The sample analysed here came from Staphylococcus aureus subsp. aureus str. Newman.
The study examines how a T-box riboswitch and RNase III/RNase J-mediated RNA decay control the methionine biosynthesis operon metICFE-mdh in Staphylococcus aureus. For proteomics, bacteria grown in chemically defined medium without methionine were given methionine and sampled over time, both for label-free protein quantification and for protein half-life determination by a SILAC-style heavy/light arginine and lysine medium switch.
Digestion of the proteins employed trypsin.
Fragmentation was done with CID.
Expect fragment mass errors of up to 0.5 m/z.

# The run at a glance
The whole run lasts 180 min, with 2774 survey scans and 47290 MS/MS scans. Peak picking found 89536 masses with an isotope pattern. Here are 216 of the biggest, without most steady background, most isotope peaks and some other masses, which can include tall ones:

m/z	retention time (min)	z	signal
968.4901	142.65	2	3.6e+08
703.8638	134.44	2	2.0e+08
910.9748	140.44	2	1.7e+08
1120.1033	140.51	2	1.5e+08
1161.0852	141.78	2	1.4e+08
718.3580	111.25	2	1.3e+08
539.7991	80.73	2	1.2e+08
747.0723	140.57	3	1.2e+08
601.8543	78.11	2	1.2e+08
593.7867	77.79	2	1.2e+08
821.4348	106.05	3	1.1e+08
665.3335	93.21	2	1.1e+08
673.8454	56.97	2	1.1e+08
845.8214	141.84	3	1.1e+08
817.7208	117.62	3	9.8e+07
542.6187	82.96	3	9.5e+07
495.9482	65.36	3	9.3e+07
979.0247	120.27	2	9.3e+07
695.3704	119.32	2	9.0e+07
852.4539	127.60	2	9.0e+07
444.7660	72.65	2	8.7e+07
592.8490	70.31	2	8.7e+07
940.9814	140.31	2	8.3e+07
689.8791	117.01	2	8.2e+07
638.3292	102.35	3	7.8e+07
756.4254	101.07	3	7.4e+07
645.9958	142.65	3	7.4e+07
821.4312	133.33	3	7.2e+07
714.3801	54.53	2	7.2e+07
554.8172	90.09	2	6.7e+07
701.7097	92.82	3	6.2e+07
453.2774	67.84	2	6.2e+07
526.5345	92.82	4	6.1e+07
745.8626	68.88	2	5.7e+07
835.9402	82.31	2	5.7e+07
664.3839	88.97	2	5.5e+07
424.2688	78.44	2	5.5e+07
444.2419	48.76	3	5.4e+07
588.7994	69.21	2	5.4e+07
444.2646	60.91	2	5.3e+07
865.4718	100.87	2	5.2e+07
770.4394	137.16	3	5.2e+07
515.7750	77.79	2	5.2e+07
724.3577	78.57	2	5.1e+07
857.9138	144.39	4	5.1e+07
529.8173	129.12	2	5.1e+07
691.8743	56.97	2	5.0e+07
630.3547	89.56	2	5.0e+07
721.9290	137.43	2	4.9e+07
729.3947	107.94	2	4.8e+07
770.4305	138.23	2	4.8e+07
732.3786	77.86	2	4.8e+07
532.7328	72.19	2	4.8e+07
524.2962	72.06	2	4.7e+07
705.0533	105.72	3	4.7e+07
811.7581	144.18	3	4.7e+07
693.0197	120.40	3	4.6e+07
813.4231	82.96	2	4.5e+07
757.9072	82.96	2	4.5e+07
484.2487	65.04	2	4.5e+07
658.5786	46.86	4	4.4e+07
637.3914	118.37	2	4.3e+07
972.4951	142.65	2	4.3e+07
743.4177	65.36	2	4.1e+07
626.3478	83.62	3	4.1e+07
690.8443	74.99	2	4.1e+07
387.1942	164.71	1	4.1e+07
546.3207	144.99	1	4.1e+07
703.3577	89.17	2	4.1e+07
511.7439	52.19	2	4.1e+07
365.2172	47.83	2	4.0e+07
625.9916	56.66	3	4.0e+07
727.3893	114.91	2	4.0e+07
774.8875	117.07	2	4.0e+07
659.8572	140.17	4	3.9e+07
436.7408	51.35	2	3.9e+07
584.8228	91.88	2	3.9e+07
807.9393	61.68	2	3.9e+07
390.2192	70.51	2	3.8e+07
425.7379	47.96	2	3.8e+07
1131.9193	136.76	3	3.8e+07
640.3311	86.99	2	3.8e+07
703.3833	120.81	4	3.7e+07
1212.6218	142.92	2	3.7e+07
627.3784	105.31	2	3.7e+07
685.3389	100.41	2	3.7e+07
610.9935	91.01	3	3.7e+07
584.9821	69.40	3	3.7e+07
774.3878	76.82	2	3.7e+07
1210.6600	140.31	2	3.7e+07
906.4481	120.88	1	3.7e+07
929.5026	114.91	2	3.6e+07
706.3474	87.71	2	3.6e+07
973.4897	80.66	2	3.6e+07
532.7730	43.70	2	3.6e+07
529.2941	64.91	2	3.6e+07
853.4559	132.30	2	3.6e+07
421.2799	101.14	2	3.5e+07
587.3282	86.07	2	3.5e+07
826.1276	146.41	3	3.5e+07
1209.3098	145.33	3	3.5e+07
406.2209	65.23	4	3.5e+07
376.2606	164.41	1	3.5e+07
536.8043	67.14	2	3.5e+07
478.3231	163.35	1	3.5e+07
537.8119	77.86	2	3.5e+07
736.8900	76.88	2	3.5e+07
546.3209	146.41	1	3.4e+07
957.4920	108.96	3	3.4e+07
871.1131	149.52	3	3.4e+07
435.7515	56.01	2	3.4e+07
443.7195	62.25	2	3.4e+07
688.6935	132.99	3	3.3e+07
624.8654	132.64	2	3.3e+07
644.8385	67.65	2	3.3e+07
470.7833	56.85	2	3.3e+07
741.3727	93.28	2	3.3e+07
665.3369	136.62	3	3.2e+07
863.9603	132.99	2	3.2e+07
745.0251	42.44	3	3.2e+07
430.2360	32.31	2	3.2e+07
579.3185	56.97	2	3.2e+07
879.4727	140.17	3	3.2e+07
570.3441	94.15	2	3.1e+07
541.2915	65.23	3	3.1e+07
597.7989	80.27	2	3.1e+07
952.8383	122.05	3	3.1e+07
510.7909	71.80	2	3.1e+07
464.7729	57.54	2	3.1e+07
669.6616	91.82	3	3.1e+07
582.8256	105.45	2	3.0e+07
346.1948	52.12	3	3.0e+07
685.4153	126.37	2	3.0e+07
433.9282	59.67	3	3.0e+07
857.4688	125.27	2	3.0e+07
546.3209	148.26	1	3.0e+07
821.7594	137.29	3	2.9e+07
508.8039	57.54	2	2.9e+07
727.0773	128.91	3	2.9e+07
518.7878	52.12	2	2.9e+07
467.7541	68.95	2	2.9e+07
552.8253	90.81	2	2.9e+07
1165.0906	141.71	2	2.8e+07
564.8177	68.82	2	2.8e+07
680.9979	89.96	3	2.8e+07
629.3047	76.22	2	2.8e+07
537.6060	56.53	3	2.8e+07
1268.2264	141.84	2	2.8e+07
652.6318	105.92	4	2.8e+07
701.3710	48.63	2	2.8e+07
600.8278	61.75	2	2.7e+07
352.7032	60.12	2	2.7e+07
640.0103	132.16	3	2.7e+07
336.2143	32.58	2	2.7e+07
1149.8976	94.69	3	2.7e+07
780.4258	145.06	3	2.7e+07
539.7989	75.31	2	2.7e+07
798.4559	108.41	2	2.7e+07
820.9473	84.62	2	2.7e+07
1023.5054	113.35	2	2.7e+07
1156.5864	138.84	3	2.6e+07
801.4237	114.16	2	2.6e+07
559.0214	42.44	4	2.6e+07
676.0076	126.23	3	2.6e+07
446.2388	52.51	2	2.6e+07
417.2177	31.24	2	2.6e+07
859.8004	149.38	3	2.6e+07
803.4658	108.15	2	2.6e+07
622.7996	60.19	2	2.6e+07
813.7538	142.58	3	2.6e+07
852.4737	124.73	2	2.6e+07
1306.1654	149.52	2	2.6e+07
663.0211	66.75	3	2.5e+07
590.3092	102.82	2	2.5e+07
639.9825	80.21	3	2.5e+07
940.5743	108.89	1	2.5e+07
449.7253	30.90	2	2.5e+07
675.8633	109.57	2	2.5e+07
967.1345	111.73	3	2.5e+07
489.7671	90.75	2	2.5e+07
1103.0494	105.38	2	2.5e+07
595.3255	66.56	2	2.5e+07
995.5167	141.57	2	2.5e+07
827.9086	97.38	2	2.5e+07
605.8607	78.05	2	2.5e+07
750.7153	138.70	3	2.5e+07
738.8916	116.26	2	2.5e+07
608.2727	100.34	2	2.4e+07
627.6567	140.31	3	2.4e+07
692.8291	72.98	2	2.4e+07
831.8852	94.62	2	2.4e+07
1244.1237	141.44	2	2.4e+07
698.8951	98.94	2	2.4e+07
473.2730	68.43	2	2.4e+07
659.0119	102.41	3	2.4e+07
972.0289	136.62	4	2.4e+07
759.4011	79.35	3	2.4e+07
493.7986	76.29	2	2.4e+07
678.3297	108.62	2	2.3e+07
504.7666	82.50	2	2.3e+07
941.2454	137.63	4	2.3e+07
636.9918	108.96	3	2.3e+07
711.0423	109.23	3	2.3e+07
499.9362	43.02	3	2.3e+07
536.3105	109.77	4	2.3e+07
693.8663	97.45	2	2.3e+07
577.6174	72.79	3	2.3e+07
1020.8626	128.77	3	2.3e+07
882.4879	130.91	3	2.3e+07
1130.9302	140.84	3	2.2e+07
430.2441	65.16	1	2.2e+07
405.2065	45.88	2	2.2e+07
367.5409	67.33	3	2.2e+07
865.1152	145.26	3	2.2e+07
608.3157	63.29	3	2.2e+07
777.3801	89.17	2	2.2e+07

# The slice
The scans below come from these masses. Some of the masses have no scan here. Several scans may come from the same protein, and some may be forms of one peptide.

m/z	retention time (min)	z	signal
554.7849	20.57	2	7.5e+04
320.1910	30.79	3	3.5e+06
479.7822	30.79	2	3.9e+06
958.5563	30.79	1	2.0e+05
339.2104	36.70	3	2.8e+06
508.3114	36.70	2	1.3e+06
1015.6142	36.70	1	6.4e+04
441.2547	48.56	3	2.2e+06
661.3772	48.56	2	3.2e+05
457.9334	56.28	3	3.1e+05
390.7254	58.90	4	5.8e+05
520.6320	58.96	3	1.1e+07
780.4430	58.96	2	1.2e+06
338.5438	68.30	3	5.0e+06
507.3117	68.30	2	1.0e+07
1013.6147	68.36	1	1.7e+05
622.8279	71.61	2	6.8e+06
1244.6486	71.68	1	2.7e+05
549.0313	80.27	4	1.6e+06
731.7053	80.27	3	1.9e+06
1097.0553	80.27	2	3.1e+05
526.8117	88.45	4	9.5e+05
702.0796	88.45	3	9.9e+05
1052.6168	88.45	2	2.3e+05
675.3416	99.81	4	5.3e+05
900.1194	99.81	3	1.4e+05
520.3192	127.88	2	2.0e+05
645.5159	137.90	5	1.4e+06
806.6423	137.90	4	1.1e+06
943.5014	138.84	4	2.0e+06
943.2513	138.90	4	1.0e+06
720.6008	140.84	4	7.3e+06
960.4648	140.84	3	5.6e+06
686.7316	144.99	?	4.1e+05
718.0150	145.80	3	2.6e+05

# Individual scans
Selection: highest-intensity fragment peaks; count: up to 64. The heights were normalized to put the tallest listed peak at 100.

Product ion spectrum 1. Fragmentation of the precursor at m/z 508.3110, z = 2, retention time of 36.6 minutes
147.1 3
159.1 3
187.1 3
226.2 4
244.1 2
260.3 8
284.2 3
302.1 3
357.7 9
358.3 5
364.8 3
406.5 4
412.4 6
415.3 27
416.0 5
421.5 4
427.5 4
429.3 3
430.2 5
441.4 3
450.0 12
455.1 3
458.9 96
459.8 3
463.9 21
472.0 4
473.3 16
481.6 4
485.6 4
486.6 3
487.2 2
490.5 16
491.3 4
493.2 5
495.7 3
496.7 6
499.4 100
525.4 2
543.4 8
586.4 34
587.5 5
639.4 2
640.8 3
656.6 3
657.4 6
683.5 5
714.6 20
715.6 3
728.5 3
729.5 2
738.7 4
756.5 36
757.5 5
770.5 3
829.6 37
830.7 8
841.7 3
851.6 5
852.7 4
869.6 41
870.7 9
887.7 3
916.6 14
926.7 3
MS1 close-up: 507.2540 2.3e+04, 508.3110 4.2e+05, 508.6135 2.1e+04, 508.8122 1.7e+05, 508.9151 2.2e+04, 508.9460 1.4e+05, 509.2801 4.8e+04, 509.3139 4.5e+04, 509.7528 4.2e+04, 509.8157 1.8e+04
Peaks accounted for:
mz,ion
147.1,y1
159.1,a2
187.1,b2
260.3,y2
284.2,b3-H2O
302.1,b3
357.7,y6 2+
412.4,b4-H2O
415.3,y7 2+
430.2,b4
450.0,y8-H2O 2+
458.9,y8 2+
473.3,y4
499.4,precursor-H2O 2+
525.4,b5-H2O
543.4,b5
586.4,y5
587.5,y5 isotope
639.4,b6-H2O
657.4,b6
714.6,y6
715.6,y6 isotope
728.5,a7
756.5,b7
757.5,b7 isotope
829.6,y7
830.7,y7 isotope
851.6,b8-H2O
852.7,b8-H2O isotope
869.6,b8
870.7,b8 isotope
916.6,y8
ID: VSDKINVIK
Est. probability: 99%

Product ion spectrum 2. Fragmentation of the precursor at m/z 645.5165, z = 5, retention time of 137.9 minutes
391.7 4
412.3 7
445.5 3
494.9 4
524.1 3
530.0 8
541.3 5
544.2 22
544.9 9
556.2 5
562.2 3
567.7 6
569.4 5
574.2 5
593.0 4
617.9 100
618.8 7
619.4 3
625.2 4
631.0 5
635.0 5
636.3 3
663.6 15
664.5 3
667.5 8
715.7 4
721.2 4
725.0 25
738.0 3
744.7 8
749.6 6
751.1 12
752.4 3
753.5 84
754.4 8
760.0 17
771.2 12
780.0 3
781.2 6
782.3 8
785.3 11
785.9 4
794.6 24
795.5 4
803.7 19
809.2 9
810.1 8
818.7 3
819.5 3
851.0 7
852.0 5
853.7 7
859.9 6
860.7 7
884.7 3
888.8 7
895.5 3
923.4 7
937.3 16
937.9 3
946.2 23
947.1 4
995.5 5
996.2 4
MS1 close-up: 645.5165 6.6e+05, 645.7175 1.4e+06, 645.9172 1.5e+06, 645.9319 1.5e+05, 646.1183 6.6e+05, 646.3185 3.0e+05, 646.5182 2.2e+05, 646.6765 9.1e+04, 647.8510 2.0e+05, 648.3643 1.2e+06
Peaks accounted for:
mz,ion
541.3,y5
544.2,y10 2+
574.2,b5
617.9,y11 2+
667.5,y12 2+
753.5,y14 2+
760.0,b13 2+
771.2,y21 3+
782.3,b7-H2O
794.6,b14-H2O 2+
803.7,b14 2+
937.3,b17-H2O 2+ or b17-NH3 2+
946.2,b17 2+
ID: ESKNDPELGKYWASLGDVFVNDAFGTAHR
Est. probability: 99%

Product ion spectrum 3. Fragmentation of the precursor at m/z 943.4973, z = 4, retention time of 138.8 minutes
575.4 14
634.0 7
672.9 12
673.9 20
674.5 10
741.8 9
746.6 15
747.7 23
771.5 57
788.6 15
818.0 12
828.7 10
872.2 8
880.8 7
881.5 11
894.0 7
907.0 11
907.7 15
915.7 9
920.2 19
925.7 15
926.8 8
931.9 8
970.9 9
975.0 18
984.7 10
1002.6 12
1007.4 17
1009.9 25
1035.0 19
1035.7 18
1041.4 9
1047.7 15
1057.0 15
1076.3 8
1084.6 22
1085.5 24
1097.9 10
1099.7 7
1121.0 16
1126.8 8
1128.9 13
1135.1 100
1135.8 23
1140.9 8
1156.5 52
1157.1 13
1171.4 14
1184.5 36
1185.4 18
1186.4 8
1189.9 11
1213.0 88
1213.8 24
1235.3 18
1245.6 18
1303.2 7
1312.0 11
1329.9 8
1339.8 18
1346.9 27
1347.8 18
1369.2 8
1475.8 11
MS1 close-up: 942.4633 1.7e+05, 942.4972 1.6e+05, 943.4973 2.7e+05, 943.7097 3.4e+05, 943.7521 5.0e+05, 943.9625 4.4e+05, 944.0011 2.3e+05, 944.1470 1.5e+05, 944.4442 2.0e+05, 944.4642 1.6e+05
Peaks accounted for:
mz,ion
771.5,b21 3+
907.7,y8
984.7,b9-NH3
1035.7,y9
1128.9,y20 2+
1156.5,b21 2+
1213.0,b22 2+
1303.2,b24-H2O 2+
1329.9,y12-NH3
1346.9,y12
1347.8,y12 isotope
1369.2,b25 2+
ID: ADFN[+0.9840]VPLKDGEITNDNRIVQALPTIQYIIEQGGK
Est. probability: 35%
Next best: ADFNVPLKDGEITN[+0.9840]DNRIVQALPTIQYIIEQGGK [25%]; ADFNVPLKDGEITNDN[+0.9840]RIVQALPTIQYIIEQGGK [25%]

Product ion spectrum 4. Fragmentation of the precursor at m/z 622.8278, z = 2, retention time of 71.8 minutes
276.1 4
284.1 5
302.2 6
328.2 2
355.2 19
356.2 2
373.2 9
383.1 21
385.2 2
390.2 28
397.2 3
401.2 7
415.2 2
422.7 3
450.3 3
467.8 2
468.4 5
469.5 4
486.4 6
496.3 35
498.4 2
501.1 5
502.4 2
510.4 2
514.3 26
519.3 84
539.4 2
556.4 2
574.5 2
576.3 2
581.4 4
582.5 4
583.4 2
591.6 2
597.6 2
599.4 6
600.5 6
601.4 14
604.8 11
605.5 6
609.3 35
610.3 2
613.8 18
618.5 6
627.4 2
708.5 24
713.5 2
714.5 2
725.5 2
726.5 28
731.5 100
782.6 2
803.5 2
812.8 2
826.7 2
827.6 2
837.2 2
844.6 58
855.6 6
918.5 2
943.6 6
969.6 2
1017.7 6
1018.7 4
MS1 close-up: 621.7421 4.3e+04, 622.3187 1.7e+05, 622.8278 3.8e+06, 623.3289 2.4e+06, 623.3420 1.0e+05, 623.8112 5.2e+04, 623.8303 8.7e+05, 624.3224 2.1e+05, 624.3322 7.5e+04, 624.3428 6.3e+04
Peaks accounted for:
mz,ion
276.1,y2
284.1,b3-H2O
302.2,b3
373.2,a4 or y3-NH3
383.1,b4-H2O
390.2,y3
401.2,b4
486.4,a5
496.3,b5-H2O
514.3,b5
519.3,y4
599.4,a6
601.4,y5-NH3
609.3,b6-H2O
610.3,b6-H2O isotope
613.8,precursor-H2O 2+
618.5,y5
627.4,b6
708.5,b7-H2O
713.5,y6-H2O
714.5,y6-NH3
726.5,b7
731.5,y6
844.6,y7
855.6,b8
943.6,y8
969.6,b9
ID: EGDVLLVENTR
Est. probability: 99%

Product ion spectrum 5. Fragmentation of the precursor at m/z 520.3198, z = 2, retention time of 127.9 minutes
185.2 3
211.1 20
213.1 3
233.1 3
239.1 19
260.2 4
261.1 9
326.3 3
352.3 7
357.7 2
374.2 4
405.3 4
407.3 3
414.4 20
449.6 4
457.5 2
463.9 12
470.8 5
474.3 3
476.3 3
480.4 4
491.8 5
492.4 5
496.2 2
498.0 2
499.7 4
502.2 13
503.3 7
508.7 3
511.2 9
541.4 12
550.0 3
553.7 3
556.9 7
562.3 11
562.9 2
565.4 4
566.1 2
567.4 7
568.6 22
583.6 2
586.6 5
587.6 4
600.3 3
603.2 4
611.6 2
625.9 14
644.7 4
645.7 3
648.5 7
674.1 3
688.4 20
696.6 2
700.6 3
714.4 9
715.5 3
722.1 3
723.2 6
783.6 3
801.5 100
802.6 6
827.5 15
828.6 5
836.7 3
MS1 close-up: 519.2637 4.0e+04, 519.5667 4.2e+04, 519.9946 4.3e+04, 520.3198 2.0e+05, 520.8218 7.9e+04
Peaks accounted for: no ion series assigned
ID: not identified

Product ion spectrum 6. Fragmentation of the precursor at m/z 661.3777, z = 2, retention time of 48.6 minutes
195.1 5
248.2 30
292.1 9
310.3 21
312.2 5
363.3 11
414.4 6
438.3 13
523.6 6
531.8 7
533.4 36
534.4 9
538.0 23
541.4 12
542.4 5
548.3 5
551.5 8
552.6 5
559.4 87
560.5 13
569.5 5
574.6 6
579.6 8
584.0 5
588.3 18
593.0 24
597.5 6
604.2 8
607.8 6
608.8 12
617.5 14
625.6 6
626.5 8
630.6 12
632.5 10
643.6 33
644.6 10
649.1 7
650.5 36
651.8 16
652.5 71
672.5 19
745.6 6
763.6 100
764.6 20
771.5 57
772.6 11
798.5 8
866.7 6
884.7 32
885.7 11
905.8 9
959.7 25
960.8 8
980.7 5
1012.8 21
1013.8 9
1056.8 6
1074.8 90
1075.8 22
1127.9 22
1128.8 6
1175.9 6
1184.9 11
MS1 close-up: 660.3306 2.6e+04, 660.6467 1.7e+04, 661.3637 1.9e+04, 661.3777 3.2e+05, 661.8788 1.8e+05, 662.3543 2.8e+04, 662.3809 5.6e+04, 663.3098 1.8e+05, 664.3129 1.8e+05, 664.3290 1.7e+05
Peaks accounted for:
mz,ion
195.1,b2
248.2,y2
292.1,b3-H2O
310.3,b3
363.3,y3
438.3,b4
533.4,b5-H2O
538.0,b10 2+
541.4,y5-H2O
551.5,b5
559.4,y5
560.5,y5 isotope
584.0,y11-H2O 2+
593.0,y11 2+
632.5,b6-H2O
650.5,b6
652.5,precursor-H2O 2+
672.5,y6
745.6,b7-H2O
763.6,b7
764.6,b7 isotope
771.5,y7
772.6,y7 isotope
866.7,y8-H2O
884.7,y8
885.7,y8 isotope
959.7,b9
960.8,b9 isotope
1012.8,y9
1013.8,y9 isotope
1056.8,b10-H2O
1074.8,b10
1075.8,b10 isotope
1127.9,y10
1128.8,y10 isotope
1175.9,b11
1184.9,y11
ID: HGDKIVLPVDTK
Est. probability: 99%

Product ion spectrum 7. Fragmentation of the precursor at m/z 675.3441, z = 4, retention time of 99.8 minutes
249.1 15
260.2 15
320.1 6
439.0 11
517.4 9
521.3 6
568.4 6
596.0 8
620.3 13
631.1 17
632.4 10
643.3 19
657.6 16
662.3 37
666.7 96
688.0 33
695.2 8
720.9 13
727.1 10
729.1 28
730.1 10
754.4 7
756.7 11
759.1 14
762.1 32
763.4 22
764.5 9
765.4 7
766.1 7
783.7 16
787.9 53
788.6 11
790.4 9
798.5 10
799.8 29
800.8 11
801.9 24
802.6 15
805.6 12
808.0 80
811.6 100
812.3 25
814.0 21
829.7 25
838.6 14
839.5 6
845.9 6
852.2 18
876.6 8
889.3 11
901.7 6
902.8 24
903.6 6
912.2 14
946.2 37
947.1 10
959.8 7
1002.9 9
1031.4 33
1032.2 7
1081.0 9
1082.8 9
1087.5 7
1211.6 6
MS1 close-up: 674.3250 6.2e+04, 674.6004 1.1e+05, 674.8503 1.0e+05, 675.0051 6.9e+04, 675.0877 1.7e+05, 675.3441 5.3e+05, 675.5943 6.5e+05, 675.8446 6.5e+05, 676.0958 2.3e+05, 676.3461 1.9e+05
Peaks accounted for:
mz,ion
249.1,b2-H2O
260.2,y2
320.1,b3-H2O
439.0,y7 2+
517.4,y4
521.3,b5-H2O
568.4,y15 3+
620.3,b6-H2O
631.1,y17 3+
662.3,y12 2+
688.0,y19 3+
695.2,b7
720.9,y20 3+
727.1,y13 2+
759.1,y21 3+
763.4,y6
764.5,y6 isotope
783.7,y14 2+
787.9,y22 3+
790.4,b8-H2O
811.6,y23 3+
814.0,b23 3+
838.6,b17 2+
852.2,y15 2+
876.6,y7
902.8,y16 2+ or b18-H2O 2+
912.2,b18 2+
946.2,y17 2+
1002.9,y18 2+
1031.4,y19 2+
1081.0,y20 2+
ID: EHASNVGISTHLETAAGFLMDKEIK
Est. probability: 99%

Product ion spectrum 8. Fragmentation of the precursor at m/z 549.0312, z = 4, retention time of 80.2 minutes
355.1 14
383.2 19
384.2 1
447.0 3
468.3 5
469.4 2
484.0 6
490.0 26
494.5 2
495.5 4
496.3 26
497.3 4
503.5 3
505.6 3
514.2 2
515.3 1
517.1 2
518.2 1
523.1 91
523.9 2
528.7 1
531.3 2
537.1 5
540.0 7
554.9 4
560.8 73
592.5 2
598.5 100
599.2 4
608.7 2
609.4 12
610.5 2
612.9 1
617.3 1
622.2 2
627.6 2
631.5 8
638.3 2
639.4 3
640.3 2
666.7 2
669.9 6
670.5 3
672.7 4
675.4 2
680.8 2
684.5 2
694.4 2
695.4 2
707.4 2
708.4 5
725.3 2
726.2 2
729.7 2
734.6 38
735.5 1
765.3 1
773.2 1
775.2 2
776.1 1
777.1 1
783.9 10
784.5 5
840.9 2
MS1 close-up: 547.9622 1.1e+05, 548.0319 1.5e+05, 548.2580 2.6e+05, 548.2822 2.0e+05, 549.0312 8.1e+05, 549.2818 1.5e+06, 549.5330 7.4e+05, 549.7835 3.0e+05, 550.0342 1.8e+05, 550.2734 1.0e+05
Peaks accounted for:
mz,ion
383.2,b4-H2O
384.2,b4-H2O isotope
490.0,y12 3+
496.3,b5-H2O
497.3,b5-H2O isotope
523.1,y13 3+
560.8,y14 3+
598.5,y15 3+
609.4,b6-H2O
610.5,b6-H2O isotope
631.5,y16 3+
708.4,b7-H2O
734.6,y12 2+
783.9,y13 2+
ID: EGDVLLVENTRYEDLDGKK
Est. probability: 99%

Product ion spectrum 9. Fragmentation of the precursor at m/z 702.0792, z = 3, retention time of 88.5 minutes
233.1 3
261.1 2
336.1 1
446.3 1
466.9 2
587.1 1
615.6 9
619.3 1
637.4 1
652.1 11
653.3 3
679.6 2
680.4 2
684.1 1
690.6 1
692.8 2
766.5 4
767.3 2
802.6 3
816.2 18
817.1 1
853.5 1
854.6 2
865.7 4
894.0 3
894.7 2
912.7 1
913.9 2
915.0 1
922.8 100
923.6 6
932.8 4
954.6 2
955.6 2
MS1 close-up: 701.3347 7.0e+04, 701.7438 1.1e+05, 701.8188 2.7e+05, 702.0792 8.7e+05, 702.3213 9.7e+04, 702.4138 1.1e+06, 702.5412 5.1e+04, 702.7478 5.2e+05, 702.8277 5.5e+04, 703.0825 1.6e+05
Peaks accounted for:
mz,ion
233.1,a2
615.6,y19 3+
652.1,y13 2+
766.5,y15 2+
802.6,b8
816.2,y16 2+
865.7,y17 2+
894.0,y18 2+
922.8,y19 2+
932.8,y10
ID: FIGGVVNDPHK[+8.0142]PVVAILGGAK[+8.0142]
Est. probability: 90%

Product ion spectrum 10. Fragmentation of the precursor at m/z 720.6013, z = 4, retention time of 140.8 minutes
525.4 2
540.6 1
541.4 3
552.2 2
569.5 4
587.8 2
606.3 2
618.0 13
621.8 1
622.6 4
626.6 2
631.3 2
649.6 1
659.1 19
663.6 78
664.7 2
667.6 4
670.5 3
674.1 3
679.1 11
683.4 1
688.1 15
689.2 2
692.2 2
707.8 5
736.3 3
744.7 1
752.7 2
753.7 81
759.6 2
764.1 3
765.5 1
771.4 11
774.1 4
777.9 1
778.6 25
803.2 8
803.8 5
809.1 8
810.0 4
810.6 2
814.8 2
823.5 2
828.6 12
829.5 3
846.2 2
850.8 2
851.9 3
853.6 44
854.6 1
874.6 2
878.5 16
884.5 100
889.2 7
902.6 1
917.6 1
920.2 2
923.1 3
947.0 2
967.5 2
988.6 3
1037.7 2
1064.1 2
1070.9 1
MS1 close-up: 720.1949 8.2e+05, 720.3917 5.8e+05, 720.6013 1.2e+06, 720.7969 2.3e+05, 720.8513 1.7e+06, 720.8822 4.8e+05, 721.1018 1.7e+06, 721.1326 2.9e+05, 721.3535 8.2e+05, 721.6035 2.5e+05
Against scan 2, the neutral mass is about 344.17 Da lighter. Shared peaks include that scan's y5, y11 2+, y14 2+ and y21 3+. Moved by the same mass, divided by the ion's charge: that scan's b17 2+ to 774.1 (b14 2+ here).
Peaks accounted for:
mz,ion
541.4,y5
618.0,y11 2+
679.1,b12-H2O 2+
688.1,b12 2+
753.7,y14 2+
759.6,y7
771.4,y21 3+
774.1,b14 2+
823.5,b15 2+
853.6,y16 2+
884.5,y24 3+
889.2,y17 2+
988.6,y9
ID: NDPELGKYWASLGDVFVNDAFGTAHR
Est. probability: 99%

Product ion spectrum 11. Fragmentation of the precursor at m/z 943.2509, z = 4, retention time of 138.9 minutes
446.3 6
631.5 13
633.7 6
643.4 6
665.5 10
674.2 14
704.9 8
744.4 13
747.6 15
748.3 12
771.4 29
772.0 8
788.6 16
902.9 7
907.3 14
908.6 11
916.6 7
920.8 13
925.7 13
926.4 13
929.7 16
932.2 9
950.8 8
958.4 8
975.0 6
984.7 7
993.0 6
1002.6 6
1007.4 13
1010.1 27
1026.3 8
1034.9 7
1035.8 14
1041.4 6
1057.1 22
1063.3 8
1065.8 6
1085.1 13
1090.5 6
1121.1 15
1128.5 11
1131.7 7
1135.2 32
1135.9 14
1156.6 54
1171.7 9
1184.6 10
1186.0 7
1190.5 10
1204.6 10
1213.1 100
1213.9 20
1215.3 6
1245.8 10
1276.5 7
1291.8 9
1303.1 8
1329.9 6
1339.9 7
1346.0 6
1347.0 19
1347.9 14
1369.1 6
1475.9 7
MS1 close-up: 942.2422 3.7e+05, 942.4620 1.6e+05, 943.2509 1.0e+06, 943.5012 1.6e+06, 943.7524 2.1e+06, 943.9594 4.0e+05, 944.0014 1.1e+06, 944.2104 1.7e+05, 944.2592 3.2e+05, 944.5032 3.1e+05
Peaks accounted for:
mz,ion
631.5,y6
674.2,y12 2+
744.4,y7
747.6,b20 3+
771.4,b21 3+
950.8,b17 2+
1007.4,b18 2+
1035.8,y9
1085.1,b29 3+
1128.5,y20 2+
1131.7,y10-NH3
1213.1,b22 2+
1347.0,y12
1347.9,y12 isotope
ID: ADFNVPLKDGEITNDNRIVQALPTIQYIIEQGGK
Est. probability: 90%

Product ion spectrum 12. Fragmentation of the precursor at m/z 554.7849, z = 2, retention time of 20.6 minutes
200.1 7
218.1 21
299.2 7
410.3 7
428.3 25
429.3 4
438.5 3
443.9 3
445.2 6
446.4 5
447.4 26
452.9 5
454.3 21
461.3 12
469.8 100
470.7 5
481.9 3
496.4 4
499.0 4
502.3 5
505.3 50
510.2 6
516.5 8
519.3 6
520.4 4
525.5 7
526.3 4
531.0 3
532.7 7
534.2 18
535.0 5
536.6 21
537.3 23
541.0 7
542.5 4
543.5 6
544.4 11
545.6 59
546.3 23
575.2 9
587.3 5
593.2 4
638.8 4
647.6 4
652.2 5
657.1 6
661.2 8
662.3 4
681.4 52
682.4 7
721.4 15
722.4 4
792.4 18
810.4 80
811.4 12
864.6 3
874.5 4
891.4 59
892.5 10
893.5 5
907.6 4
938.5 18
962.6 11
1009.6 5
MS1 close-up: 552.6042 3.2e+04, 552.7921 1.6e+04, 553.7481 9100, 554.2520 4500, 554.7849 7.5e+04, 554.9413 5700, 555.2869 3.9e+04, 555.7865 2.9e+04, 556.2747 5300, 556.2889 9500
Peaks accounted for:
mz,ion
200.1,y2-H2O
218.1,y2
299.2,b3
410.3,b4-H2O
428.3,b4
447.4,y4
469.8,y8 2+
505.3,y9 2+
534.2,y5
535.0,y5 isotope
545.6,precursor-H2O 2+
575.2,b5
681.4,y6
682.4,y6 isotope
792.4,y7-H2O
810.4,y7
811.4,y7 isotope
874.5,b8-NH3
891.4,b8
892.5,b8 isotope
938.5,y8
962.6,b9
1009.6,y9
ID: VAKEFSNDAK
Est. probability: 99%

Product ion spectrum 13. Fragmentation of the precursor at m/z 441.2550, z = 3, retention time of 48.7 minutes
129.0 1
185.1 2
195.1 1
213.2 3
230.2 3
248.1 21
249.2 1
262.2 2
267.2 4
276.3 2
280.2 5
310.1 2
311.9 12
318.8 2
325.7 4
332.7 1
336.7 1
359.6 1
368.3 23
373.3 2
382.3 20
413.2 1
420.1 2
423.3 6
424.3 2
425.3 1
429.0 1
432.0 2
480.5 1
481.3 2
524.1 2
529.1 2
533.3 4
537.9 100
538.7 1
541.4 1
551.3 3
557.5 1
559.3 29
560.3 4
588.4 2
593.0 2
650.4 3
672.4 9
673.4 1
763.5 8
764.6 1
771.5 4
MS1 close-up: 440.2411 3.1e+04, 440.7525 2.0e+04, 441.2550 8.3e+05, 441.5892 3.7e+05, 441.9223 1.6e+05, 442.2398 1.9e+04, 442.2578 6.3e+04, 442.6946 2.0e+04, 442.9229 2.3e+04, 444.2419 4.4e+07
Same neutral mass as scan 6, at another charge and at about the same time. Shared peaks include scan 6's b5, b6, b7, b10 2+, y2, y5, y6 and y7.
Peaks accounted for:
mz,ion
230.2,y2-H2O
248.1,y2
280.2,y5 2+
310.1,b3
325.7,b6 2+
382.3,b7 2+
533.3,b5-H2O
537.9,b10 2+
551.3,b5
559.3,y5
560.3,y5 isotope
650.4,b6
672.4,y6
673.4,y6 isotope
763.5,b7
764.6,b7 isotope
771.5,y7
ID: HGDKIVLPVDTK
Est. probability: 99%

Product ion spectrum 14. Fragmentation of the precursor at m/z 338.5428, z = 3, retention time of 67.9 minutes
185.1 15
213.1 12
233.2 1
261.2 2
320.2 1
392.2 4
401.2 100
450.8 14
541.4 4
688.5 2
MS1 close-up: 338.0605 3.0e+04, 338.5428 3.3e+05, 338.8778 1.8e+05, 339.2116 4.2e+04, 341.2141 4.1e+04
Peaks accounted for:
mz,ion
185.1,a2
213.1,b2
392.2,y7-H2O 2+
401.2,y7 2+
450.8,y8 2+
541.4,y5
688.5,y6
ID: IVLFSHLGK
Est. probability: 99%

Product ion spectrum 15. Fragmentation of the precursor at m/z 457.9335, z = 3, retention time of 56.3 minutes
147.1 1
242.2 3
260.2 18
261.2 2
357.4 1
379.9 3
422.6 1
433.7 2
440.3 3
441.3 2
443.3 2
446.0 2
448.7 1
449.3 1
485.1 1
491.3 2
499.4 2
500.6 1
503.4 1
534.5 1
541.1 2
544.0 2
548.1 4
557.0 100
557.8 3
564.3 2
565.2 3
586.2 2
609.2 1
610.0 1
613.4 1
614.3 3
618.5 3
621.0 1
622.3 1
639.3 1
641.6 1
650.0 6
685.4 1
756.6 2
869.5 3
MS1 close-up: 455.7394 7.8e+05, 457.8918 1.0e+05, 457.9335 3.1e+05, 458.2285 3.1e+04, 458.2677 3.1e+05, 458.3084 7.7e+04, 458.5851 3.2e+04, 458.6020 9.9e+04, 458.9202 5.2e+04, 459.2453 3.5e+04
Peaks accounted for:
mz,ion
242.2,y2-H2O
260.2,y2
379.9,y7 2+
499.4,b9 2+
557.0,b10 2+
565.2,y10 2+
614.3,b5
756.6,b7
869.5,b8
ID: [+57.0215]-GEKLEAAIKDLK
Est. probability: 70%

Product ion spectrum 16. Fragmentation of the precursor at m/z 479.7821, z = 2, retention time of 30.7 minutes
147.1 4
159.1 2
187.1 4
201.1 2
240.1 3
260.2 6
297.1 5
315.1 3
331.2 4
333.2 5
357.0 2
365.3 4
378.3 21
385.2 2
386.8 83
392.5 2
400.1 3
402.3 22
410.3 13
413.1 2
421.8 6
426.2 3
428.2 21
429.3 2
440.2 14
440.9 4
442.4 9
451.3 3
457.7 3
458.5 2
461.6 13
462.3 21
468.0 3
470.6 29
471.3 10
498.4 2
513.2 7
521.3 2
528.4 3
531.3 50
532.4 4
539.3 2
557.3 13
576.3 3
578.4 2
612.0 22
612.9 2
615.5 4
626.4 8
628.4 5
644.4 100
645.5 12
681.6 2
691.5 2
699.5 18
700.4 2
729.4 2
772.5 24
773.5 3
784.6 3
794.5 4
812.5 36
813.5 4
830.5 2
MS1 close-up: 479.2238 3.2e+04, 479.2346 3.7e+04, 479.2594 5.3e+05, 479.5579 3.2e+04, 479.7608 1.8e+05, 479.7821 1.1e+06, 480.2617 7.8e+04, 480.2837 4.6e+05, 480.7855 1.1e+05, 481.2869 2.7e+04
Peaks accounted for:
mz,ion
147.1,y1
159.1,a2
187.1,b2
260.2,y2
297.1,b3-H2O
331.2,y3
385.2,y4-NH3
386.8,y7 2+
402.3,y4
410.3,b4-H2O
428.2,b4
429.3,b4 isotope
442.4,y8-H2O 2+
451.3,y8 2+
470.6,precursor-H2O 2+
531.3,y5
532.4,y5 isotope
539.3,b5-H2O
557.3,b5
626.4,y6-H2O
628.4,b6
644.4,y6
645.5,y6 isotope
699.5,b7
700.4,b7 isotope
772.5,y7
773.5,y7 isotope
794.5,b8-H2O
812.5,b8
813.5,b8 isotope
ID: GEKLEAAIK
Est. probability: 99%

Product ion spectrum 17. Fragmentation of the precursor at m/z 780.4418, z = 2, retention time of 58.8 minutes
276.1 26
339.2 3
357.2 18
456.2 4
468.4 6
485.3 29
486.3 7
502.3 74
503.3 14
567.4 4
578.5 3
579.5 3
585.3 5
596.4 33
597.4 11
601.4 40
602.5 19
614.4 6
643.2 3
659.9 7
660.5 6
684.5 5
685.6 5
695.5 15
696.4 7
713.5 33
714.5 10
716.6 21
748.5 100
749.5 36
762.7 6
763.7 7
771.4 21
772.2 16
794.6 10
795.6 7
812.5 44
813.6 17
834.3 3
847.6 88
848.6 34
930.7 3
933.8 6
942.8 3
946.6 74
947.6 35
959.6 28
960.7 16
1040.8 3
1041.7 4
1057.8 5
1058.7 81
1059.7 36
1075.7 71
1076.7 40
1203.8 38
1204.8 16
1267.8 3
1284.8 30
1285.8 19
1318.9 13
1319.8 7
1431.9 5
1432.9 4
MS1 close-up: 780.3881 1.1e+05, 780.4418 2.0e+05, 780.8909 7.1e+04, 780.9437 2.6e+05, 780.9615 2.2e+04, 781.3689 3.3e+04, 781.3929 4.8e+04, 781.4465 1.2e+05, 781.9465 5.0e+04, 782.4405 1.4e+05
Peaks accounted for:
mz,ion
276.1,y2
339.2,b3-H2O
357.2,b3
468.4,b4-NH3
485.3,b4
486.3,b4 isotope
502.3,y4
503.3,y4 isotope
578.5,b10 2+
596.4,b5-H2O
601.4,y5
602.5,y5 isotope
614.4,b5
659.9,y11 2+
685.6,a6
695.5,b6-H2O
713.5,b6
714.5,b6 isotope
716.6,y12 2+
748.5,y6
749.5,y6 isotope
771.4,precursor-H2O 2+
794.6,b7-H2O
812.5,b7
813.6,b7 isotope
847.6,y7
848.6,y7 isotope
946.6,y8
947.6,y8 isotope
959.6,b8
960.7,b8 isotope
1040.8,b9-H2O
1041.7,b9-NH3
1058.7,b9
1059.7,b9 isotope
1075.7,y9
1076.7,y9 isotope
1203.8,y10
1204.8,y10 isotope
1267.8,b11-NH3
1284.8,b11
1285.8,b11 isotope
1318.9,y11
1319.8,y11 isotope
1431.9,y12
1432.9,y12 isotope
ID: KLDKEVVFVPETR
Est. probability: 99%

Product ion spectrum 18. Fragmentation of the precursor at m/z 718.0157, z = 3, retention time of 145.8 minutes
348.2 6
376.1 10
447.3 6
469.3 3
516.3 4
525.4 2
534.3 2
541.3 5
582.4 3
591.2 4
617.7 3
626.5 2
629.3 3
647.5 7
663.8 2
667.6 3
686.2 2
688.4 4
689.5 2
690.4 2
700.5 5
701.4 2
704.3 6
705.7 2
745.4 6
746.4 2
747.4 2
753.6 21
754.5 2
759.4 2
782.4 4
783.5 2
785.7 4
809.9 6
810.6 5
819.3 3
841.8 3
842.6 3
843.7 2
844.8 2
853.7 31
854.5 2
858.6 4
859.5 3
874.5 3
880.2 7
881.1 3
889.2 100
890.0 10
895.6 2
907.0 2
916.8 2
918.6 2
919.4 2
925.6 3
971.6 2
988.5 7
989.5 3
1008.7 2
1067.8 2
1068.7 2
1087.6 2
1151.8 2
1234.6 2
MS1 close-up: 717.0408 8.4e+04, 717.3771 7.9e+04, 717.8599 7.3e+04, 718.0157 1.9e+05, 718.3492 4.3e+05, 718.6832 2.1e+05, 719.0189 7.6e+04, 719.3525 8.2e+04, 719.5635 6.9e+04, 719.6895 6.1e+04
Against scan 10, this peptide measures about 727.35 Da lighter. Shared peaks include that scan's y5, y7, y9, y14 2+, y16 2+ and y17 2+.
Peaks accounted for:
mz,ion
348.2,a2
376.1,b2
447.3,b3
516.3,b4-H2O
534.3,b4
541.3,y5
667.6,y12 2+
688.4,y6
689.5,y6 isotope
704.3,b6
753.6,y14 2+
759.4,y7
809.9,y15 2+
819.3,b7
853.7,y16 2+
874.5,y8
889.2,y17 2+
988.5,y9
1087.6,y10
1234.6,y11
ID: [+26.0157]-YWASLGDVFVNDAFGTAHR
Est. probability: 85%

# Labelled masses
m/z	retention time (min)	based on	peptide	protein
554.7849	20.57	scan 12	VAKEFSNDAK	pgk
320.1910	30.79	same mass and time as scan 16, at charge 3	GEKLEAAIK	pgk
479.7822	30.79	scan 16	GEKLEAAIK	pgk
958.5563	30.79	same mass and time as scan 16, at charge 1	GEKLEAAIK	pgk
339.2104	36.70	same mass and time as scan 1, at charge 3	VSDKINVIK	pgk
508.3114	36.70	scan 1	VSDKINVIK	pgk
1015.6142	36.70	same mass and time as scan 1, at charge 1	VSDKINVIK	pgk
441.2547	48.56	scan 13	HGDKIVLPVDTK	pgk
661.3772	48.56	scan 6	HGDKIVLPVDTK	pgk
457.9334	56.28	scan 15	[+57.0215]-GEKLEAAIKDLK (uncertain)	pgk, if the peptide is right
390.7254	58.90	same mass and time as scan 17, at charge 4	KLDKEVVFVPETR	pgk
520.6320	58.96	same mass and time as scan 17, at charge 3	KLDKEVVFVPETR	pgk
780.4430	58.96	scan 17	KLDKEVVFVPETR	pgk
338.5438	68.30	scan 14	IVLFSHLGK	pgk
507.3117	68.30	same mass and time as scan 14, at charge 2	IVLFSHLGK	pgk
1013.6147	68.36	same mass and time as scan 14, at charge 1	IVLFSHLGK	pgk
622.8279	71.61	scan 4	EGDVLLVENTR	pgk
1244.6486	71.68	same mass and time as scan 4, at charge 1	EGDVLLVENTR	pgk
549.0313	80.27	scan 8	EGDVLLVENTRYEDLDGKK	pgk
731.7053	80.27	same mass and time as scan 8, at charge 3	EGDVLLVENTRYEDLDGKK	pgk
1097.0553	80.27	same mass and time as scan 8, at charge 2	EGDVLLVENTRYEDLDGKK	pgk
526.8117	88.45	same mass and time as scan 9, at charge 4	FIGGVVNDPHK[+8.0142]PVVAILGGAK[+8.0142]	pgk
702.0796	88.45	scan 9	FIGGVVNDPHK[+8.0142]PVVAILGGAK[+8.0142]	pgk
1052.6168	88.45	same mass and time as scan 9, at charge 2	FIGGVVNDPHK[+8.0142]PVVAILGGAK[+8.0142]	pgk
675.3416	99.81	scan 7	EHASNVGISTHLETAAGFLMDKEIK	pgk
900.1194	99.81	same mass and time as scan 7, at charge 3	EHASNVGISTHLETAAGFLMDKEIK	pgk
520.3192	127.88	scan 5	unknown	-
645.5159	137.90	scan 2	ESKNDPELGKYWASLGDVFVNDAFGTAHR	pgk
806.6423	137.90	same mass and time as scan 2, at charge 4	ESKNDPELGKYWASLGDVFVNDAFGTAHR	pgk
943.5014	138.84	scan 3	ADFN[+0.9840]VPLKDGEITNDNRIVQALPTIQYIIEQGGK (site uncertain)	pgk
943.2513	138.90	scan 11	ADFNVPLKDGEITNDNRIVQALPTIQYIIEQGGK	pgk
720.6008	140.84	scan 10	NDPELGKYWASLGDVFVNDAFGTAHR	pgk
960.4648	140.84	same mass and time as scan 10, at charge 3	NDPELGKYWASLGDVFVNDAFGTAHR	pgk
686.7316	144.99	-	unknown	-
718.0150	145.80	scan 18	[+26.0157]-YWASLGDVFVNDAFGTAHR	pgk

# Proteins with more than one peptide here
- Scans 1, 2, 3, 4, 6, 7, 8, 9, 10, 11, 12, 13, 14, 16, 17 and 18: 14 peptides of Phosphoglycerate kinase (pgk, A6QF82). These scans cover residues 20-62, 84-105, 109-211 and 258-279 of its 396 residues. Scan 15 may belong here too.